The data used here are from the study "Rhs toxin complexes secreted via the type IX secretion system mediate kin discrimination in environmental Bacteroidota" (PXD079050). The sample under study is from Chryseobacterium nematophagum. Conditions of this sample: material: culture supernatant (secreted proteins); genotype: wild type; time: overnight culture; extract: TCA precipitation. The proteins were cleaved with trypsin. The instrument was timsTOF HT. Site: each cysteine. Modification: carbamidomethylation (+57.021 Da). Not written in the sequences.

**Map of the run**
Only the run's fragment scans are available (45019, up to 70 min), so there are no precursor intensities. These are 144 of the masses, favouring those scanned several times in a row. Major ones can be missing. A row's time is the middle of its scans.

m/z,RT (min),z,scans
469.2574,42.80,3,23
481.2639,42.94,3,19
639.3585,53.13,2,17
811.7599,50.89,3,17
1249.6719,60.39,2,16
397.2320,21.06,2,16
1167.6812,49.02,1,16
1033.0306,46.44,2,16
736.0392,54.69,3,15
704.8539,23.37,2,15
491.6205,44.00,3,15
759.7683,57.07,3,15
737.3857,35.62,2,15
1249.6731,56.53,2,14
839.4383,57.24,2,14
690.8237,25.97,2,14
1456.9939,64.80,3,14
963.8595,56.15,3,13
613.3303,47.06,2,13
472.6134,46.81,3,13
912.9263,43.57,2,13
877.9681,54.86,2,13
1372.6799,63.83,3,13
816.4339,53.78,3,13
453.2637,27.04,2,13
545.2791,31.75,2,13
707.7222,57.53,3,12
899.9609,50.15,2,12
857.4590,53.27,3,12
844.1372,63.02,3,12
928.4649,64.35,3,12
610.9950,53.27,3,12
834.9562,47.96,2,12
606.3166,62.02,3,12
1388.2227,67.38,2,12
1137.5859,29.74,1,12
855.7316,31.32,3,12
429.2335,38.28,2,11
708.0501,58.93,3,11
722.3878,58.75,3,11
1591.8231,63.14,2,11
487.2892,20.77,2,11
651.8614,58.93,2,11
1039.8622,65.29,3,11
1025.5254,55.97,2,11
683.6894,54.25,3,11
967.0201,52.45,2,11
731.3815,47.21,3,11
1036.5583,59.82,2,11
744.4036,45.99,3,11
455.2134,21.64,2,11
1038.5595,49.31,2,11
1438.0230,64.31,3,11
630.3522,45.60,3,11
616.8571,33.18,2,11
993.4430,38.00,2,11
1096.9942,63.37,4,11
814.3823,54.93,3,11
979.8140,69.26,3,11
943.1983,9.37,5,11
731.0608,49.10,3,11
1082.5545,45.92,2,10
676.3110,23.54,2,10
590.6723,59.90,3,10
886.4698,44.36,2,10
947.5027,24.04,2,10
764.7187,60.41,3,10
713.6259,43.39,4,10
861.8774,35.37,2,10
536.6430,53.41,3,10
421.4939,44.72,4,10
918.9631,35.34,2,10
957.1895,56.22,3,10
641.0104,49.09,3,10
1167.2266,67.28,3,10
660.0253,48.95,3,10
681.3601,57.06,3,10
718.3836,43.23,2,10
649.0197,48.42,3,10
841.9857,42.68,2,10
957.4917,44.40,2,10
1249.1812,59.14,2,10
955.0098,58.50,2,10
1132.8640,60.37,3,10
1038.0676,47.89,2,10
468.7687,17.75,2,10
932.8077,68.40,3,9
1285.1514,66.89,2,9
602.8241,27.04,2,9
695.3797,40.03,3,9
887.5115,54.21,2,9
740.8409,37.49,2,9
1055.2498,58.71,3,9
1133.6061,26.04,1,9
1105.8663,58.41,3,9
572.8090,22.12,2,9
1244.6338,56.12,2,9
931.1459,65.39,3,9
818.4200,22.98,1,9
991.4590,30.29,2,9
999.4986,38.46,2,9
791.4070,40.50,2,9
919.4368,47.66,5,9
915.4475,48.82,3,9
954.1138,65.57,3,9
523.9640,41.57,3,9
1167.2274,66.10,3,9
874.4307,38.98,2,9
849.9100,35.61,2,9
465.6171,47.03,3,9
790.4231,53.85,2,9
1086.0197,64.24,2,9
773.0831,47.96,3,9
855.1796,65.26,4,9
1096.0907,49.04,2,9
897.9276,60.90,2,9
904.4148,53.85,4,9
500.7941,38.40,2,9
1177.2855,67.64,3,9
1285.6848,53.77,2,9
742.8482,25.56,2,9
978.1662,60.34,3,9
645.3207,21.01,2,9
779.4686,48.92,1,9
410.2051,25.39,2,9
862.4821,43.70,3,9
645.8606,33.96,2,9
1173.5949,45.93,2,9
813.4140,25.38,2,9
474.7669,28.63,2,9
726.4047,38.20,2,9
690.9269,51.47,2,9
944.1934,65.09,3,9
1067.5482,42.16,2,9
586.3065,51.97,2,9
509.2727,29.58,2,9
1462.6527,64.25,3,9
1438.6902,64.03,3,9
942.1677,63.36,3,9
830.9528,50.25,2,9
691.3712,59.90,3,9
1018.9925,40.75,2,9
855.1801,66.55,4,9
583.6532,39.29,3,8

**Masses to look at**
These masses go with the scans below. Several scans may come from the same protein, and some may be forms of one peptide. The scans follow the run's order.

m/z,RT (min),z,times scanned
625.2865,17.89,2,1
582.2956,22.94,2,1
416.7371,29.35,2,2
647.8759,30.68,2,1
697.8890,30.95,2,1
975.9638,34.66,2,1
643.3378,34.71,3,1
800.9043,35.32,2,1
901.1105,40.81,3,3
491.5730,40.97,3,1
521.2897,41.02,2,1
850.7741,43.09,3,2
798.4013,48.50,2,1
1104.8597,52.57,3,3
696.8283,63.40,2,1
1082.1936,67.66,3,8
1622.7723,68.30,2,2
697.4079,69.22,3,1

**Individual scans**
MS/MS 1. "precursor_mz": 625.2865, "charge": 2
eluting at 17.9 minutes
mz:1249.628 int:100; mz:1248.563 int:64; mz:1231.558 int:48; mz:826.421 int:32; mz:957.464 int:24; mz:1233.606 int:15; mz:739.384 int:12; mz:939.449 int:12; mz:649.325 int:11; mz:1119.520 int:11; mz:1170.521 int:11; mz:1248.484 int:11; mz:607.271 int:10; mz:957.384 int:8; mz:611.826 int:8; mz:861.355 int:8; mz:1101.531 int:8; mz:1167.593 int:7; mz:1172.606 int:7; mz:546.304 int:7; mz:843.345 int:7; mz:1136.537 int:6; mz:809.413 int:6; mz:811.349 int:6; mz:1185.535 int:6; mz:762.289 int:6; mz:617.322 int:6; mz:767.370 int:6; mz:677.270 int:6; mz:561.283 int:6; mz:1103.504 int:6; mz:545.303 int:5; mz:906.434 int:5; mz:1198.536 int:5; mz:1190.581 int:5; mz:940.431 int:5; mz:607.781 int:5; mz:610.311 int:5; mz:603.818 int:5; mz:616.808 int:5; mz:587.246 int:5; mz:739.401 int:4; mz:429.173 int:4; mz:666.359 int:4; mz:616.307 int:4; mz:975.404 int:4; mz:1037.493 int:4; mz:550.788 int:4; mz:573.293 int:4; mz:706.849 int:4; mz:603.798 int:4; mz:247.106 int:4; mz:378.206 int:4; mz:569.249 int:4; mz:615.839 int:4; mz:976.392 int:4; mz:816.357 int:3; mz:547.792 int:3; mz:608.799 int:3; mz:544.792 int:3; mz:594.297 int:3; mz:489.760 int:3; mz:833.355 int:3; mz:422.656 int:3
Fragment assignments:
| m/z | ion |
|---|---|
| 545.303 | y5 |
| 739.384 | y7 |
| 826.421 | y8 |
| 957.464 | y9 |
| 762.289 | b7 |
| 861.355 | b8 |
| 975.404 | b9 |
| 939.449 | y9-H2O |
| 940.431 | y9-NH3 |
| 1103.504 | y10-NH3 |
| 843.345 | b8-H2O |
| 957.384 | b9-H2O |
Proposed peptide: EYMSGHGVNQK - 99%

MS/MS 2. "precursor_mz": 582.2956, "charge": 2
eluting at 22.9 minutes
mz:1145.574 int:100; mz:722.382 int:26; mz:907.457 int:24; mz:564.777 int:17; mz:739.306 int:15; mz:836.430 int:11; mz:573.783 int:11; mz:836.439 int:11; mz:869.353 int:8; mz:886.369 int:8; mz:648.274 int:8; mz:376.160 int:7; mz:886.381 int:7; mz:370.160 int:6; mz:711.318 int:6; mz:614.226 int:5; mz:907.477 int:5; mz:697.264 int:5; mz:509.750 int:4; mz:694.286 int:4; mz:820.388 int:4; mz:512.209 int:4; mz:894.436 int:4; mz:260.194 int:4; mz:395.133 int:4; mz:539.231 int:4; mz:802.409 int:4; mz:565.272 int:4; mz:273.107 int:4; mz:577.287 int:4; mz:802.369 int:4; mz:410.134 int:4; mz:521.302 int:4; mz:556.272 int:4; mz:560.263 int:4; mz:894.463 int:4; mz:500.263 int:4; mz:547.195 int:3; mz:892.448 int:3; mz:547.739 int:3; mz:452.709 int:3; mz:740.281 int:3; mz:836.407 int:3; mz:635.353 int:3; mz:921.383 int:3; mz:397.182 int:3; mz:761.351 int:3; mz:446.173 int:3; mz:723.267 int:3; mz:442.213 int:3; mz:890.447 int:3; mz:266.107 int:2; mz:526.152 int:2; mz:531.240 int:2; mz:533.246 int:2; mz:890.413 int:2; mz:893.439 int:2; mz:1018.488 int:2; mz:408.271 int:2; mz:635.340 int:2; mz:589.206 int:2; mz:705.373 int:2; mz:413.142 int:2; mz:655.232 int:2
Fragment assignments:
| m/z | ion |
|---|---|
| 260.194 | y2 |
| 521.302 | y4 |
| 635.353 | y5 |
| 722.382 | y6 |
| 836.430 | y7 |
| 907.457 | y8 |
| 442.213 | b4 |
| 890.447 | y8-NH3 |
| 1018.488 | y9-NH3 |
| 509.750 | y9-NH3 2+ |
| 512.209 | b5-NH3 |
| 739.306 | b7-H2O |
| 886.381 | b8-H2O |
| 573.783 | prec-NH3 2+ |
| 376.160 | int NNF |
Proposed peptide: QQANSNNFLK - 99%

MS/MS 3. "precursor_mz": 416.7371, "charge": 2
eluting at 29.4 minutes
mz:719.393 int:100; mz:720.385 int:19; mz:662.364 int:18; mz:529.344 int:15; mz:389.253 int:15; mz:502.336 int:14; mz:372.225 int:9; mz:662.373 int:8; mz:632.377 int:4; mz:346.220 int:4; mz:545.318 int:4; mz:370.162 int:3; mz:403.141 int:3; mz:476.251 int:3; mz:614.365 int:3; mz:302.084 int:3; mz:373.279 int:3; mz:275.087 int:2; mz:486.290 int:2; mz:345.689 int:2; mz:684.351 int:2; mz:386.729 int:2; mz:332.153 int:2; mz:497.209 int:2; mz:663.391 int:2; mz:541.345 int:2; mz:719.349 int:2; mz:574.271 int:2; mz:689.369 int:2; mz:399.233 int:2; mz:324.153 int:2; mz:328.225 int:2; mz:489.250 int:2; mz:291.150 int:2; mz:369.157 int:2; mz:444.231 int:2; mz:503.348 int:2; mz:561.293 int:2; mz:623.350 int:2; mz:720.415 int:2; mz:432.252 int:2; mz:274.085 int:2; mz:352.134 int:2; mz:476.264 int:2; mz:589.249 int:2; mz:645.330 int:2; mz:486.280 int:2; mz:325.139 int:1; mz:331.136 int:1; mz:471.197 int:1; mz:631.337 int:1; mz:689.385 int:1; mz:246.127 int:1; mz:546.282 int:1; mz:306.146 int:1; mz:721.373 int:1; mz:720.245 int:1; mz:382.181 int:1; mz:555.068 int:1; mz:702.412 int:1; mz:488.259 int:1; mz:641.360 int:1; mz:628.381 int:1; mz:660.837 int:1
Fragment assignments:
| m/z | ion |
|---|---|
| 389.253 | y3 |
| 502.336 | y4 |
| 662.364 | y5 |
| 719.393 | y6 |
| 444.231 | b4 |
| 372.225 | y3-NH3 |
| 645.330 | y5-NH3 |
| 328.225 | int LLT |
| 488.259 | int CLLT |
Proposed peptide: IGCLLTR - 95%

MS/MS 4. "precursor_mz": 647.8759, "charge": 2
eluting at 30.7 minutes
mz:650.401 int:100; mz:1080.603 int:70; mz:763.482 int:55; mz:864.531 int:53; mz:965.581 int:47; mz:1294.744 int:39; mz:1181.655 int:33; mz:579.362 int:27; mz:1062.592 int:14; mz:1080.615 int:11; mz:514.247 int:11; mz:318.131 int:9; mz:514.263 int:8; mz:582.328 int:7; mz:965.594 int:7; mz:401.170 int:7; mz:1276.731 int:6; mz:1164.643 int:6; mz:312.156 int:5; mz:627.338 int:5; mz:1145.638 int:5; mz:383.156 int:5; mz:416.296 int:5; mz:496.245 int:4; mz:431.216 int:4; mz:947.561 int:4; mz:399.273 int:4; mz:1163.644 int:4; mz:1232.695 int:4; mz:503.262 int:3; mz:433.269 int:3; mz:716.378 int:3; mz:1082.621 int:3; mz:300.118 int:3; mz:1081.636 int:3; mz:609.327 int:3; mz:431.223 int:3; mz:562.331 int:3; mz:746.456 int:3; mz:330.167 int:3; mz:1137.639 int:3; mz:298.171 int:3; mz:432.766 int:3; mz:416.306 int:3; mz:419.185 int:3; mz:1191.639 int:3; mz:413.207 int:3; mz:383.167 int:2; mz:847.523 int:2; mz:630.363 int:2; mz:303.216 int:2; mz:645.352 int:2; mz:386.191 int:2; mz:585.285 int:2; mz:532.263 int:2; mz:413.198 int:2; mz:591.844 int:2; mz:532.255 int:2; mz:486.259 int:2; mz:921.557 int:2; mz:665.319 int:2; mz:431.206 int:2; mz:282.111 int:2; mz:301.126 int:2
Fragment assignments:
| m/z | ion |
|---|---|
| 303.216 | y2 |
| 416.296 | y3 |
| 579.362 | y4 |
| 650.401 | y5 |
| 763.482 | y6 |
| 864.531 | y7 |
| 432.766 | y7 2+ |
| 965.581 | y8 |
| 1080.603 | y9 |
| 1181.655 | y10 |
| 330.167 | b3 |
| 431.216 | b4 |
| 532.263 | b5 |
| 645.352 | b6 |
| 716.378 | b7 |
| 399.273 | y3-NH3 |
| 562.331 | y4-NH3 |
| 746.456 | y6-NH3 |
| 947.561 | y8-H2O |
| 1062.592 | y9-H2O |
| 1163.644 | y10-H2O |
| 1164.643 | y10-NH3 |
| 582.328 | y10-H2O 2+ |
| 312.156 | b3-H2O |
| 413.207 | b4-H2O |
| 514.247 | b5-H2O |
| 627.338 | b6-H2O |
| 1294.744 | prec |
| 300.118 | int TDT-H2O |
| 318.131 | int TDT |
Proposed peptide: ITDTTIAYLKR - 99%

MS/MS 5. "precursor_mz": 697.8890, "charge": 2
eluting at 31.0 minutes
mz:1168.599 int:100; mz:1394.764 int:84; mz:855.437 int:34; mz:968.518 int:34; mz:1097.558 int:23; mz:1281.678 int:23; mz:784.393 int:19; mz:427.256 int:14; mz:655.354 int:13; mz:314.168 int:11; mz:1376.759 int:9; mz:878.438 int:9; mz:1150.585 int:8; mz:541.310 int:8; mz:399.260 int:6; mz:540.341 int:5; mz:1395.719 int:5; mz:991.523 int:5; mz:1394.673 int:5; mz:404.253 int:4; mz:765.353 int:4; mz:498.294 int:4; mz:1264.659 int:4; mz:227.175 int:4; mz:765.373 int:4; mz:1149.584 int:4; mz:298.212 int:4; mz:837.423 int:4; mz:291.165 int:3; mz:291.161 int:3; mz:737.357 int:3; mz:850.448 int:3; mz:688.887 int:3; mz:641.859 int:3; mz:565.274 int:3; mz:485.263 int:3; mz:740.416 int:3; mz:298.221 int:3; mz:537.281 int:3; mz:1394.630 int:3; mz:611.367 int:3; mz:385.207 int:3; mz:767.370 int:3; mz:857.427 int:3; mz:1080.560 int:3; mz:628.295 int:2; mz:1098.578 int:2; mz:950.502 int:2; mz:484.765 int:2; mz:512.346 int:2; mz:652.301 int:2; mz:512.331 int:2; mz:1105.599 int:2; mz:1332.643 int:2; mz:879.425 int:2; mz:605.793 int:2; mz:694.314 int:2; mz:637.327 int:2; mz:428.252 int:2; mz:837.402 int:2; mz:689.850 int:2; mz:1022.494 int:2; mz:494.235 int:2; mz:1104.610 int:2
Fragment assignments:
| m/z | ion |
|---|---|
| 291.165 | y3 |
| 404.253 | y4 |
| 541.310 | y5 |
| 655.354 | y6 |
| 784.393 | y7 |
| 855.437 | y8 |
| 968.518 | y9 |
| 484.765 | y9 2+ |
| 1097.558 | y10 |
| 1168.599 | y11 |
| 1281.678 | y12 |
| 227.175 | b2 |
| 298.212 | b3 |
| 427.256 | b4 |
| 540.341 | b5 |
| 611.367 | b6 |
| 740.416 | b7 |
| 991.523 | b9 |
| 1104.610 | b10 |
| 767.370 | y7-NH3 |
| 950.502 | y9-H2O |
| 1150.585 | y11-H2O |
| 1264.659 | y12-NH3 |
| 837.423 | b8-NH3 |
| 399.260 | a4 |
| 512.346 | a5 |
| 688.887 | prec-H2O 2+ |
| 1394.764 | prec |
| 385.207 | int AEIA |
| 494.235 | int ENHL |
Proposed peptide: IIAEIAENHLSGK - 99%

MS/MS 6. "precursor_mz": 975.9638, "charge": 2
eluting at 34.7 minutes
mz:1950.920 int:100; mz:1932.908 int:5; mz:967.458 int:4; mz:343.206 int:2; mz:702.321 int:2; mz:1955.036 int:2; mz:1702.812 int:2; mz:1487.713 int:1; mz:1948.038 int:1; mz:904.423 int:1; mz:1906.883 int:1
Fragment assignments:
| m/z | ion |
|---|---|
| 343.206 | y3 |
| 904.423 | y8 |
| 1487.713 | y13 |
| 1702.812 | y15 |
| 702.321 | b6 |
| 967.458 | prec-NH3 2+ |
| 1950.920 | prec |
Proposed peptide: TFTNHTMTLQGNFDPAR - 90%

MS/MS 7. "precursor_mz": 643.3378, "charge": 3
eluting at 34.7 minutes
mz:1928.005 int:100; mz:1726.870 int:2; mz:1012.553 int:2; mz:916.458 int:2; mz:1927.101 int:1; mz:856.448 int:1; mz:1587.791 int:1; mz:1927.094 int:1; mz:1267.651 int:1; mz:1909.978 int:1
Fragment assignments:
| m/z | ion |
|---|---|
| 916.458 | y7 |
| 1587.791 | y13 |
| 856.448 | b8 |
| 1012.553 | b9 |
| 1726.870 | y14-NH3 |
| 1928.005 | prec |
Proposed peptide: ALRGETVERPPVWMMR - 60%; else anything else - 40%

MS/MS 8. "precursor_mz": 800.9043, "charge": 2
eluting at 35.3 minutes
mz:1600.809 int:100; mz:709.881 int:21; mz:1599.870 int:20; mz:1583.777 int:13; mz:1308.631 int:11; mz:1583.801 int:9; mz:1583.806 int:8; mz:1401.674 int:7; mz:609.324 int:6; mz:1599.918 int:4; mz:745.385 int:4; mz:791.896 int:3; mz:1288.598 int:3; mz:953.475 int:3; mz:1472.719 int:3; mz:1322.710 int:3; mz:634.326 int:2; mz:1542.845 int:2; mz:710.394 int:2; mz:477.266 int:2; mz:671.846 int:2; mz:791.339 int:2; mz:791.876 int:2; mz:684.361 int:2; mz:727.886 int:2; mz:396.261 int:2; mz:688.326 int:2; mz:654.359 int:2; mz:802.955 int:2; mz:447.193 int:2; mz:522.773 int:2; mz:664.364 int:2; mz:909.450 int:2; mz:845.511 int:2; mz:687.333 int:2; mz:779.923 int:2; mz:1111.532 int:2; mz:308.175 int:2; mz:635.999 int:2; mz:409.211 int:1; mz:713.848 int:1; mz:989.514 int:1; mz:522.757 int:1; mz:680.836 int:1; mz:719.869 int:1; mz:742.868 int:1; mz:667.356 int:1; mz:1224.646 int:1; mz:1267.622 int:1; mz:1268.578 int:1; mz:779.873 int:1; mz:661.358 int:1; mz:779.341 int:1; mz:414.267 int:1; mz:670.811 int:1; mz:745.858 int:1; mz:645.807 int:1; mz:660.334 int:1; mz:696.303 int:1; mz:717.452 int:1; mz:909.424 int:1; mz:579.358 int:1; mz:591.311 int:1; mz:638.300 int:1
Fragment assignments:
| m/z | ion |
|---|---|
| 409.211 | y3 |
| 609.324 | y5 |
| 909.450 | y7 |
| 1288.598 | y10 |
| 1401.674 | y11 |
| 1472.719 | y12 |
| 414.267 | b4 |
| 591.311 | y5-H2O |
| 396.261 | b4-H2O |
| 645.807 | b11-NH3 2+ |
| 791.896 | prec-H2O 2+ |
| 1600.809 | prec |
Proposed peptide: KALTDYYHSLDFK - 90%

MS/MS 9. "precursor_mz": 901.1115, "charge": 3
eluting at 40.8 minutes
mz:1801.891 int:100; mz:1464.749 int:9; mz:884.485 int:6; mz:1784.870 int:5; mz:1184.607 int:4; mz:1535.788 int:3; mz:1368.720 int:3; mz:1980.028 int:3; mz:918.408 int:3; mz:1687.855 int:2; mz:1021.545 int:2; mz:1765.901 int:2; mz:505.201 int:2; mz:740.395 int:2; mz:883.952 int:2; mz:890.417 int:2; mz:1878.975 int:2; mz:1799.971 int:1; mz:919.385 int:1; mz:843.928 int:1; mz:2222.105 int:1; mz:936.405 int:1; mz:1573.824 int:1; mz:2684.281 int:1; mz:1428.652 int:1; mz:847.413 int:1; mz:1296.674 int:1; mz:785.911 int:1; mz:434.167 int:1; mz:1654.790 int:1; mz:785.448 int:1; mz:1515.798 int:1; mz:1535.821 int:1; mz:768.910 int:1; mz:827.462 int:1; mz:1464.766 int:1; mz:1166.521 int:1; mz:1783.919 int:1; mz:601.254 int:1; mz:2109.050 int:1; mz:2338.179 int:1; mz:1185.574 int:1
Fragment assignments:
| m/z | ion |
|---|---|
| 785.448 | y7 |
| 1296.674 | y12 |
| 1464.749 | y14 |
| 1535.788 | y15 |
| 1765.901 | y17 |
| 1878.975 | y18 |
| 1980.028 | y19 |
| 2109.050 | y20 |
| 936.405 | b8 |
| 1166.521 | b10 |
| 918.408 | b8-H2O |
| 919.385 | b8-NH3 |
Proposed peptide: YSNNNETIMVAPAGGFYSNPELGKK - 90%

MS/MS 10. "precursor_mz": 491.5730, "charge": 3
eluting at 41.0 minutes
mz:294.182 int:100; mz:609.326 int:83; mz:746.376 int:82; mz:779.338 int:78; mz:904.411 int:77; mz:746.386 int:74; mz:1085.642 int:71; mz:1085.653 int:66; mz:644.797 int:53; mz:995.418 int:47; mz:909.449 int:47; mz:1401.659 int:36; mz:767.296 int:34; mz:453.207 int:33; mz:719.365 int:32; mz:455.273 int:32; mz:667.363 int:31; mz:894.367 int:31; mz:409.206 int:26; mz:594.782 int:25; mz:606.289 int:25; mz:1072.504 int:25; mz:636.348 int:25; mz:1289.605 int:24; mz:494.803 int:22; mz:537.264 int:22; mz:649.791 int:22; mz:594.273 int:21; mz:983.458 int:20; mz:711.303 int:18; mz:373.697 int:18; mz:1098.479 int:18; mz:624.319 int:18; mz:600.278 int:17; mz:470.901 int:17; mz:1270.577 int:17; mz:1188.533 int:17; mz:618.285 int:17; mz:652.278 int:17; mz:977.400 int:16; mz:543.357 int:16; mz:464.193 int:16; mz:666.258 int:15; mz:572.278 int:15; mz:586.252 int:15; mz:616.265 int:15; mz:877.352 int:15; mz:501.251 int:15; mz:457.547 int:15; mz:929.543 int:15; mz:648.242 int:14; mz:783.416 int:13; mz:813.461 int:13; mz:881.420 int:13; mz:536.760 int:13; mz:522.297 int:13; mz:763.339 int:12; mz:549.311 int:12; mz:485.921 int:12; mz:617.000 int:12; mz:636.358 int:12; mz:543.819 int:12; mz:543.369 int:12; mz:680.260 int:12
Relative to scan 8, this peptide measures about 128.10 Da lighter. The peaks in common include scan 8's y3, y5 and y7.
Fragment assignments:
| m/z | ion |
|---|---|
| 294.182 | y2 |
| 409.206 | y3 |
| 522.297 | y4 |
| 609.326 | y5 |
| 746.386 | y6 |
| 373.697 | y6 2+ |
| 909.449 | y7 |
| 1072.504 | y8 |
| 536.760 | y8 2+ |
| 594.273 | y9 2+ |
| 644.797 | y10 2+ |
| 1270.577 | y10-H2O |
| 453.207 | int HSLD |
| 464.193 | int YYH |
Proposed peptide: ALTDYYHSLDFK - 99%

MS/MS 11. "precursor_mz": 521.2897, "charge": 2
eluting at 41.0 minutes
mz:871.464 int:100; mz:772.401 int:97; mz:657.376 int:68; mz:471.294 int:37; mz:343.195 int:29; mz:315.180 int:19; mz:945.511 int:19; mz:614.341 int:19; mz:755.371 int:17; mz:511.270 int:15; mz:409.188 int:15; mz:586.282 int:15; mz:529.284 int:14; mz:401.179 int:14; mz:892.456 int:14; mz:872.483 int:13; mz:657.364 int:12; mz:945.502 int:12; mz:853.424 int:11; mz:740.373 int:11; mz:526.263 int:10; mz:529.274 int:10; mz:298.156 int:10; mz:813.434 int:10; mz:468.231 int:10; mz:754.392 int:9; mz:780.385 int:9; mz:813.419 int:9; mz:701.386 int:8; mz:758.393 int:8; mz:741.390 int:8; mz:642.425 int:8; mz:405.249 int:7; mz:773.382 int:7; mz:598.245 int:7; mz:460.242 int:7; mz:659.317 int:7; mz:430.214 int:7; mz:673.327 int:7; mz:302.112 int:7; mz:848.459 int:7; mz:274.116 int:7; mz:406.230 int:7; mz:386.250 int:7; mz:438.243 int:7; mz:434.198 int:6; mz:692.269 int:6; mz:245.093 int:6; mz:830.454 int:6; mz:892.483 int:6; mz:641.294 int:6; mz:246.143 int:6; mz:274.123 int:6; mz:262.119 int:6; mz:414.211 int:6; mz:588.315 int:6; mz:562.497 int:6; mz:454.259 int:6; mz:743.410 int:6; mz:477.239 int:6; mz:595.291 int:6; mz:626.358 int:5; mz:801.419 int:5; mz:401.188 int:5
Fragment assignments:
| m/z | ion |
|---|---|
| 246.143 | y2 |
| 343.195 | y3 |
| 471.294 | y4 |
| 657.376 | y5 |
| 772.401 | y6 |
| 871.464 | y7 |
| 454.259 | y4-NH3 |
| 754.392 | y6-H2O |
| 755.371 | y6-NH3 |
| 892.456 | b8-H2O |
| 302.112 | int DW |
| 315.180 | int WK |
| 401.179 | int VDW |
| 529.274 | int VDWK |
Proposed peptide: AVVDWKPNI - 99%

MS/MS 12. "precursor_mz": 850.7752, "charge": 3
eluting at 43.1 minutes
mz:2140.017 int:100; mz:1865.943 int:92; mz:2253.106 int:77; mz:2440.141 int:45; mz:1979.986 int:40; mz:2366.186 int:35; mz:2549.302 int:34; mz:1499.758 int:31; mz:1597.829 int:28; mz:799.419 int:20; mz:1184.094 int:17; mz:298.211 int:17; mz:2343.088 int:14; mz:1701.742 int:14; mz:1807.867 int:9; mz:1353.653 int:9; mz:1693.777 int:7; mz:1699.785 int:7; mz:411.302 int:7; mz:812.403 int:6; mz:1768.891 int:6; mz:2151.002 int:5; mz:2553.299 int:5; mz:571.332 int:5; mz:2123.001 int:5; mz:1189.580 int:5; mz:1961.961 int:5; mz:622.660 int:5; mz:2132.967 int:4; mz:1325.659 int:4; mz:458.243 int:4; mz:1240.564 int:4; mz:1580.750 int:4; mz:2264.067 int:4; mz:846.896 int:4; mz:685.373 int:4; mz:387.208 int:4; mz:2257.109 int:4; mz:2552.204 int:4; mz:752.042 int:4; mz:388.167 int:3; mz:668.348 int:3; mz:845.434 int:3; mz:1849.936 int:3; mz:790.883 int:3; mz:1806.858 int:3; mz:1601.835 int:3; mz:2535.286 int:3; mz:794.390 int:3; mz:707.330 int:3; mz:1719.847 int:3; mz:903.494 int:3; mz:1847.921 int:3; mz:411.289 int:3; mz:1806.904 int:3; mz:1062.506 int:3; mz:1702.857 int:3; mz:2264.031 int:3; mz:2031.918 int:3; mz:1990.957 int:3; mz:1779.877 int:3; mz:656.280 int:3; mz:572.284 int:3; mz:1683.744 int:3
Fragment assignments:
| m/z | ion |
|---|---|
| 903.494 | y7 |
| 1597.829 | y13 |
| 799.419 | y13 2+ |
| 1768.891 | y15 |
| 1865.943 | y16 |
| 1979.986 | y17 |
| 2140.017 | y18 |
| 2253.106 | y19 |
| 2366.186 | y20 |
| 298.211 | b3 |
| 411.302 | b4 |
| 571.332 | b5 |
| 685.373 | b6 |
| 1847.921 | y16-H2O |
| 1961.961 | y17-H2O |
| 2123.001 | y18-NH3 |
| 668.348 | b6-NH3 |
| 1353.653 | b13-H2O |
| 387.208 | int IIC |
| 388.167 | int ICN |
Proposed peptide: AIIICNPGNPTGYLYTREELQK - 90%

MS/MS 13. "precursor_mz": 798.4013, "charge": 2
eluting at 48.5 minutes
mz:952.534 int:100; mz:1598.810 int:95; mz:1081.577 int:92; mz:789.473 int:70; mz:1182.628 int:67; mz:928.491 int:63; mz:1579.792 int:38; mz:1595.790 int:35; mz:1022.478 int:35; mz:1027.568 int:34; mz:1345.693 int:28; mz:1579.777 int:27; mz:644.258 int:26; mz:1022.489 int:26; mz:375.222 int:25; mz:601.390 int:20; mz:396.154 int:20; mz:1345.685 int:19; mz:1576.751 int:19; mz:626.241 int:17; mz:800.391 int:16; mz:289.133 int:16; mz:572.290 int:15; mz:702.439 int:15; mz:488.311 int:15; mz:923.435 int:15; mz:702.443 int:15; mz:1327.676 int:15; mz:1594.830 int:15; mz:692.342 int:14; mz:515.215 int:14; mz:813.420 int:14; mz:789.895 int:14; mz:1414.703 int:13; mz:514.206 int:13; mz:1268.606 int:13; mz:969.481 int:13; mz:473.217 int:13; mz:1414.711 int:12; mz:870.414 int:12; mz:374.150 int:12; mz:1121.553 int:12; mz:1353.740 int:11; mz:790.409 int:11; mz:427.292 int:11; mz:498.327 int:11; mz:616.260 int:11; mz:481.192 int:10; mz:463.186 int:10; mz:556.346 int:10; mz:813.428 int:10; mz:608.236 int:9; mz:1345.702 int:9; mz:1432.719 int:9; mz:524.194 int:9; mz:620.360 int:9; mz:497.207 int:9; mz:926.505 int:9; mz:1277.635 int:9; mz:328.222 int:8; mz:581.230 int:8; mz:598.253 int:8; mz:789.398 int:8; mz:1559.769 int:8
Fragment assignments:
| m/z | ion |
|---|---|
| 375.222 | y3 |
| 488.311 | y4 |
| 601.390 | y5 |
| 702.439 | y6 |
| 789.473 | y7 |
| 952.534 | y8 |
| 1081.577 | y9 |
| 1182.628 | y10 |
| 1345.685 | y11 |
| 1432.719 | y12 |
| 515.215 | b4 |
| 644.258 | b5 |
| 1327.676 | y11-H2O |
| 1414.711 | y12-H2O |
| 396.154 | b3-H2O |
| 497.207 | b4-H2O |
| 626.241 | b5-H2O |
| 616.260 | a5 |
| 789.398 | prec-H2O 2+ |
| 789.895 | prec-NH3 2+ |
| 1595.790 | prec |
| 328.222 | int TLL |
| 481.192 | int SYTE |
Proposed peptide: YSYTEYSTLLDIK - 99%

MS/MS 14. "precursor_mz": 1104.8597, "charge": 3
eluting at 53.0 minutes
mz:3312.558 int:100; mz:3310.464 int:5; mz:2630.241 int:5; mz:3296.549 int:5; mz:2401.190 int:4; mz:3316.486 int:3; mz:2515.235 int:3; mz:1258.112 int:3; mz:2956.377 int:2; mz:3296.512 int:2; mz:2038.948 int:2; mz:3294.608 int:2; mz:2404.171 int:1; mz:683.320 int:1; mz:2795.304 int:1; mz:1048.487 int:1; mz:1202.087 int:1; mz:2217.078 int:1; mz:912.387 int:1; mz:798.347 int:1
Fragment assignments:
| m/z | ion |
|---|---|
| 2217.078 | y20 |
| 2401.190 | y22 |
| 2515.235 | y23 |
| 1258.112 | y23 2+ |
| 2630.241 | y24 |
| 2956.377 | y26 |
| 683.320 | b5 |
| 798.347 | b6 |
| 912.387 | b7 |
| 2038.948 | b18 |
| 3312.558 | prec |
Proposed peptide: GLWYYDNPSGTINGGTWRPFEPTACSIPR - 60%; else anything else - 40%

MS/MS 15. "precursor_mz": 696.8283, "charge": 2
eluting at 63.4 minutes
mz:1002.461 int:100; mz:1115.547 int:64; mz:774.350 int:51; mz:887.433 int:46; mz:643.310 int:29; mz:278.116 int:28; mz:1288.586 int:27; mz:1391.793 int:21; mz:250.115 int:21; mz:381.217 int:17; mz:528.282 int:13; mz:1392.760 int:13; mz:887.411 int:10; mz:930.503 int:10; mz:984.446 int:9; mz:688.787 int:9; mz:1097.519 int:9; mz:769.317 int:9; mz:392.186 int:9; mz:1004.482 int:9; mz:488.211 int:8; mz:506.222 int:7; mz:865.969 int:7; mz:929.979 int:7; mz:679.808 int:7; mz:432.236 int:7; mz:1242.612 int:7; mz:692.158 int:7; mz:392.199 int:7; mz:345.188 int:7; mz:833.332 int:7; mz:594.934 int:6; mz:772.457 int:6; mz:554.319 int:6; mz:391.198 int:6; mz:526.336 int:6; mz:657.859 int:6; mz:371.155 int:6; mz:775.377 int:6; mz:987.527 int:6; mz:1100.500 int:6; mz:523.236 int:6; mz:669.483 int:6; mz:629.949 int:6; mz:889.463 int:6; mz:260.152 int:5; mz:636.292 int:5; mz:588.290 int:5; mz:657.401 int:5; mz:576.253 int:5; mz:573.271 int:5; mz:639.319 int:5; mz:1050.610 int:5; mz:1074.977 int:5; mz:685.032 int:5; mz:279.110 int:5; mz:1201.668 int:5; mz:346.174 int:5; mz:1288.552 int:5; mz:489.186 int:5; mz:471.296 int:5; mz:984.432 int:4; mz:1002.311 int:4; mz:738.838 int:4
Fragment assignments:
| m/z | ion |
|---|---|
| 381.217 | y3 |
| 528.282 | y4 |
| 643.310 | y5 |
| 774.350 | y6 |
| 887.433 | y7 |
| 1002.461 | y8 |
| 1115.547 | y9 |
| 278.116 | b2 |
| 391.198 | b3 |
| 506.222 | b4 |
| 984.446 | y8-H2O |
| 488.211 | b4-H2O |
Proposed peptide: NYIDLMDFFSK - 99%

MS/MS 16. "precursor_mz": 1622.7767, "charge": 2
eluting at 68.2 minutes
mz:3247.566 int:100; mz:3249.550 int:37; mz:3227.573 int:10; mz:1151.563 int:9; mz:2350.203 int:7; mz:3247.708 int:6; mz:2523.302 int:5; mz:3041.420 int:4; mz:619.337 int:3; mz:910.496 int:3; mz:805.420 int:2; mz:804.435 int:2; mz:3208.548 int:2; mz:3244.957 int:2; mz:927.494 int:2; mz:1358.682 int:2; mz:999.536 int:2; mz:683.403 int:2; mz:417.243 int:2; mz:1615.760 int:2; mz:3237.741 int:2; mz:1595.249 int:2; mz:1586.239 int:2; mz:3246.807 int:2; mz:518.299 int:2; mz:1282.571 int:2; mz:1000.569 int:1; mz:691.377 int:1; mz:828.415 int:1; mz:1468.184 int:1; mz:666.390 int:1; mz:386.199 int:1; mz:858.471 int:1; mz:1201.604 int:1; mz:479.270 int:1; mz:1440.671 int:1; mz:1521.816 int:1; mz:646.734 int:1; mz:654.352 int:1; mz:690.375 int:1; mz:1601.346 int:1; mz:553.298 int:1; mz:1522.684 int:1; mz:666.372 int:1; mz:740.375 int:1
Fragment assignments:
| m/z | ion |
|---|---|
| 417.243 | y4 |
| 619.337 | y6 |
| 690.375 | y7 |
| 1151.563 | y11 |
| 386.199 | b4 |
| 683.403 | b7 |
| 999.536 | b11 |
| 1358.682 | b15 |
| 3041.420 | b31 |
| 553.298 | b6-NH3 |
| 666.372 | b7-NH3 |
| 910.496 | b10-H2O |
Proposed peptide: LANSIAISSAANSSAFIDASSDPSYNATTNVGK - 90%

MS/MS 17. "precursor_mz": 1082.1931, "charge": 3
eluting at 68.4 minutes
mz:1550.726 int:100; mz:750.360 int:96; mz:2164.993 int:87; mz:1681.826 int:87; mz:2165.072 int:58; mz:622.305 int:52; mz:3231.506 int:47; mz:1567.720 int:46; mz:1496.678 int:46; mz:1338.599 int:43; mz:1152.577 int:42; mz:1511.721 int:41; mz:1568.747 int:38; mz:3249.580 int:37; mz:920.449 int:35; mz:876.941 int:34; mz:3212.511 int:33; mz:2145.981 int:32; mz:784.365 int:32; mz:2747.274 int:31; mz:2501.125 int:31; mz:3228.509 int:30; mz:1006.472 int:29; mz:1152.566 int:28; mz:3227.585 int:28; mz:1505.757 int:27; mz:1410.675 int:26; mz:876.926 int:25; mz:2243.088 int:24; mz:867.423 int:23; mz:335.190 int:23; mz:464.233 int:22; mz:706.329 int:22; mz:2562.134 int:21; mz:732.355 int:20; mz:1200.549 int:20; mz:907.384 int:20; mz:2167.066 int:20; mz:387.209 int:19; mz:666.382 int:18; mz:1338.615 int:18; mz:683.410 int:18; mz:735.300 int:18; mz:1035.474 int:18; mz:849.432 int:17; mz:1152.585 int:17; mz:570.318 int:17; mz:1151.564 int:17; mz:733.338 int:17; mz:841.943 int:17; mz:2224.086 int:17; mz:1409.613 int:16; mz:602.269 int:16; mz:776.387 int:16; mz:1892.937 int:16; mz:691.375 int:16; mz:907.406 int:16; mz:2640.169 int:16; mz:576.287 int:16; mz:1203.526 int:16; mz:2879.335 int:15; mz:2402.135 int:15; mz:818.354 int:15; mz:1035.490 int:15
Fragment assignments:
| m/z | ion |
|---|---|
| 1151.564 | y11 |
| 576.287 | y11 2+ |
| 1511.721 | y15 |
| 2562.134 | y26 |
| 570.318 | b6 |
| 683.410 | b7 |
| 1505.757 | b16 |
| 666.382 | b7-NH3 |
Proposed peptide: LANSIAISSAANSSAFIDASSDPSYNATTNVGK - 60%; else anything else - 40%

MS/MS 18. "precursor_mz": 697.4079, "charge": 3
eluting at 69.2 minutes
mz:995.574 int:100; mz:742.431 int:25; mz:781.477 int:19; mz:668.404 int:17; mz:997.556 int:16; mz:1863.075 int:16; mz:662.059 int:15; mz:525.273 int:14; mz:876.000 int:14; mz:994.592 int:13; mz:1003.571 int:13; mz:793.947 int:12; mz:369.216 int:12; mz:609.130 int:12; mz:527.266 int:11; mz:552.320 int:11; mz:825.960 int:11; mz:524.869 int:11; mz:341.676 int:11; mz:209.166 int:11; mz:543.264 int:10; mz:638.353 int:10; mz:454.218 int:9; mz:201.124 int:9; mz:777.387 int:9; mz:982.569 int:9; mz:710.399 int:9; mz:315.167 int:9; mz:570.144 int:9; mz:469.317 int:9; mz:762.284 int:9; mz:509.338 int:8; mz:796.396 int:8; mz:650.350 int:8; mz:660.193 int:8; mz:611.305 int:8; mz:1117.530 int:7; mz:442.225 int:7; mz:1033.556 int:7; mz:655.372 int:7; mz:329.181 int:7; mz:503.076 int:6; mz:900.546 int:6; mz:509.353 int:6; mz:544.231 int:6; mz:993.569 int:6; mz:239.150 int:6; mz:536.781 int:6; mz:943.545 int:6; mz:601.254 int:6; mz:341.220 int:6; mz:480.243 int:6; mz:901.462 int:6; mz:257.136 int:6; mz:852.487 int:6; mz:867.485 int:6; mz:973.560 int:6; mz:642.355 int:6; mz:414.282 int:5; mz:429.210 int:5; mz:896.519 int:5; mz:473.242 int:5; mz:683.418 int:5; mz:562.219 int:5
Fragment assignments:
| m/z | ion |
|---|---|
| 469.317 | y4 |
| 742.431 | y6 |
| 995.574 | y9 |
| 655.372 | y12 2+ |
| 825.960 | y15 2+ |
| 1863.075 | y17 |
| 341.220 | b3 |
| 668.404 | b6 |
| 781.477 | b7 |
| 982.569 | b9 |
| 315.167 | int LNS |
| 527.266 | int PGVIC |
Proposed peptide: NILVDLLNSIPGVICPKPK - 99%

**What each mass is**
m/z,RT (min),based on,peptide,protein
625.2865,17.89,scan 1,EYMSGHGVNQK,Phospholipase (A0A3M7LBD1)
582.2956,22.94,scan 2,QQANSNNFLK,Uncharacterized protein (A0A3M7LG17)
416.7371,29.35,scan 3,IGCLLTR,Pyridoxal phosphate-dependent aminotransferase (A0A3M7L917)
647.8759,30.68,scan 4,ITDTTIAYLKR,hemE
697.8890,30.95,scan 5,IIAEIAENHLSGK,S1/P1 Nuclease (A0A3M7L8B2)
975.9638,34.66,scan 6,TFTNHTMTLQGNFDPAR,hemE
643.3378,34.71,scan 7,ALRGETVERPPVWMMR (uncertain),"hemE, if the peptide is right"
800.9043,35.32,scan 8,KALTDYYHSLDFK,Pyridoxal phosphate-dependent aminotransferase (A0A3M7L917)
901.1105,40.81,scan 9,YSNNNETIMVAPAGGFYSNPELGKK,Pyridoxal phosphate-dependent aminotransferase (A0A3M7L917)
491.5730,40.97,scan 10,ALTDYYHSLDFK,Pyridoxal phosphate-dependent aminotransferase (A0A3M7L917)
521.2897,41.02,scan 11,AVVDWKPNI,hemE
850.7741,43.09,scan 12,AIIICNPGNPTGYLYTREELQK,Pyridoxal phosphate-dependent aminotransferase (A0A3M7L917)
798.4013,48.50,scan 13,YSYTEYSTLLDIK,S1/P1 Nuclease (A0A3M7L8B2)
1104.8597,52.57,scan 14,GLWYYDNPSGTINGGTWRPFEPTACSIPR (uncertain),"Uncharacterized protein (A0A3M7LG17), if the peptide is right"
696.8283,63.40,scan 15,NYIDLMDFFSK,Phospholipase (A0A3M7LBD1)
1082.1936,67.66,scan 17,LANSIAISSAANSSAFIDASSDPSYNATTNVGK (uncertain),"Uncharacterized protein (A0A3M7LG17), if the peptide is right"
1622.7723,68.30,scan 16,LANSIAISSAANSSAFIDASSDPSYNATTNVGK,Uncharacterized protein (A0A3M7LG17)
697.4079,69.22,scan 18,NILVDLLNSIPGVICPKPK,Pyridoxal phosphate-dependent aminotransferase (A0A3M7L917)

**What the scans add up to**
- Scans 1 and 15: 2 peptides of Phospholipase (D1632_14370, A0A3M7LBD1). These scans cover residues 191-212 of its 212 residues.
- Scans 2 and 16: 2 peptides of Uncharacterized protein (D1632_03360, A0A3M7LG17). These scans cover residues 29-61 and 156-165 of its 165 residues. Scans 14 and 17 may belong here too.
- Scans 3, 8, 9, 10, 12 and 18: 6 peptides of Pyridoxal phosphate-dependent aminotransferase (D1632_16135, A0A3M7L917). These scans cover residues 74-86, 167-188, 246-252, 301-319 and 344-368 of its 401 residues.
- Scans 4, 6 and 11: 3 peptides of Uroporphyrinogen decarboxylase (hemE, A0A3M7LEF6). These scans cover residues 182-192, 272-288 and 335-343 of its 343 residues. Scan 7 may belong here too.
- Scans 5 and 13: 2 peptides of S1/P1 Nuclease (D1632_11475, A0A3M7L8B2). These scans cover residues 30-42 and 183-195 of its 263 residues.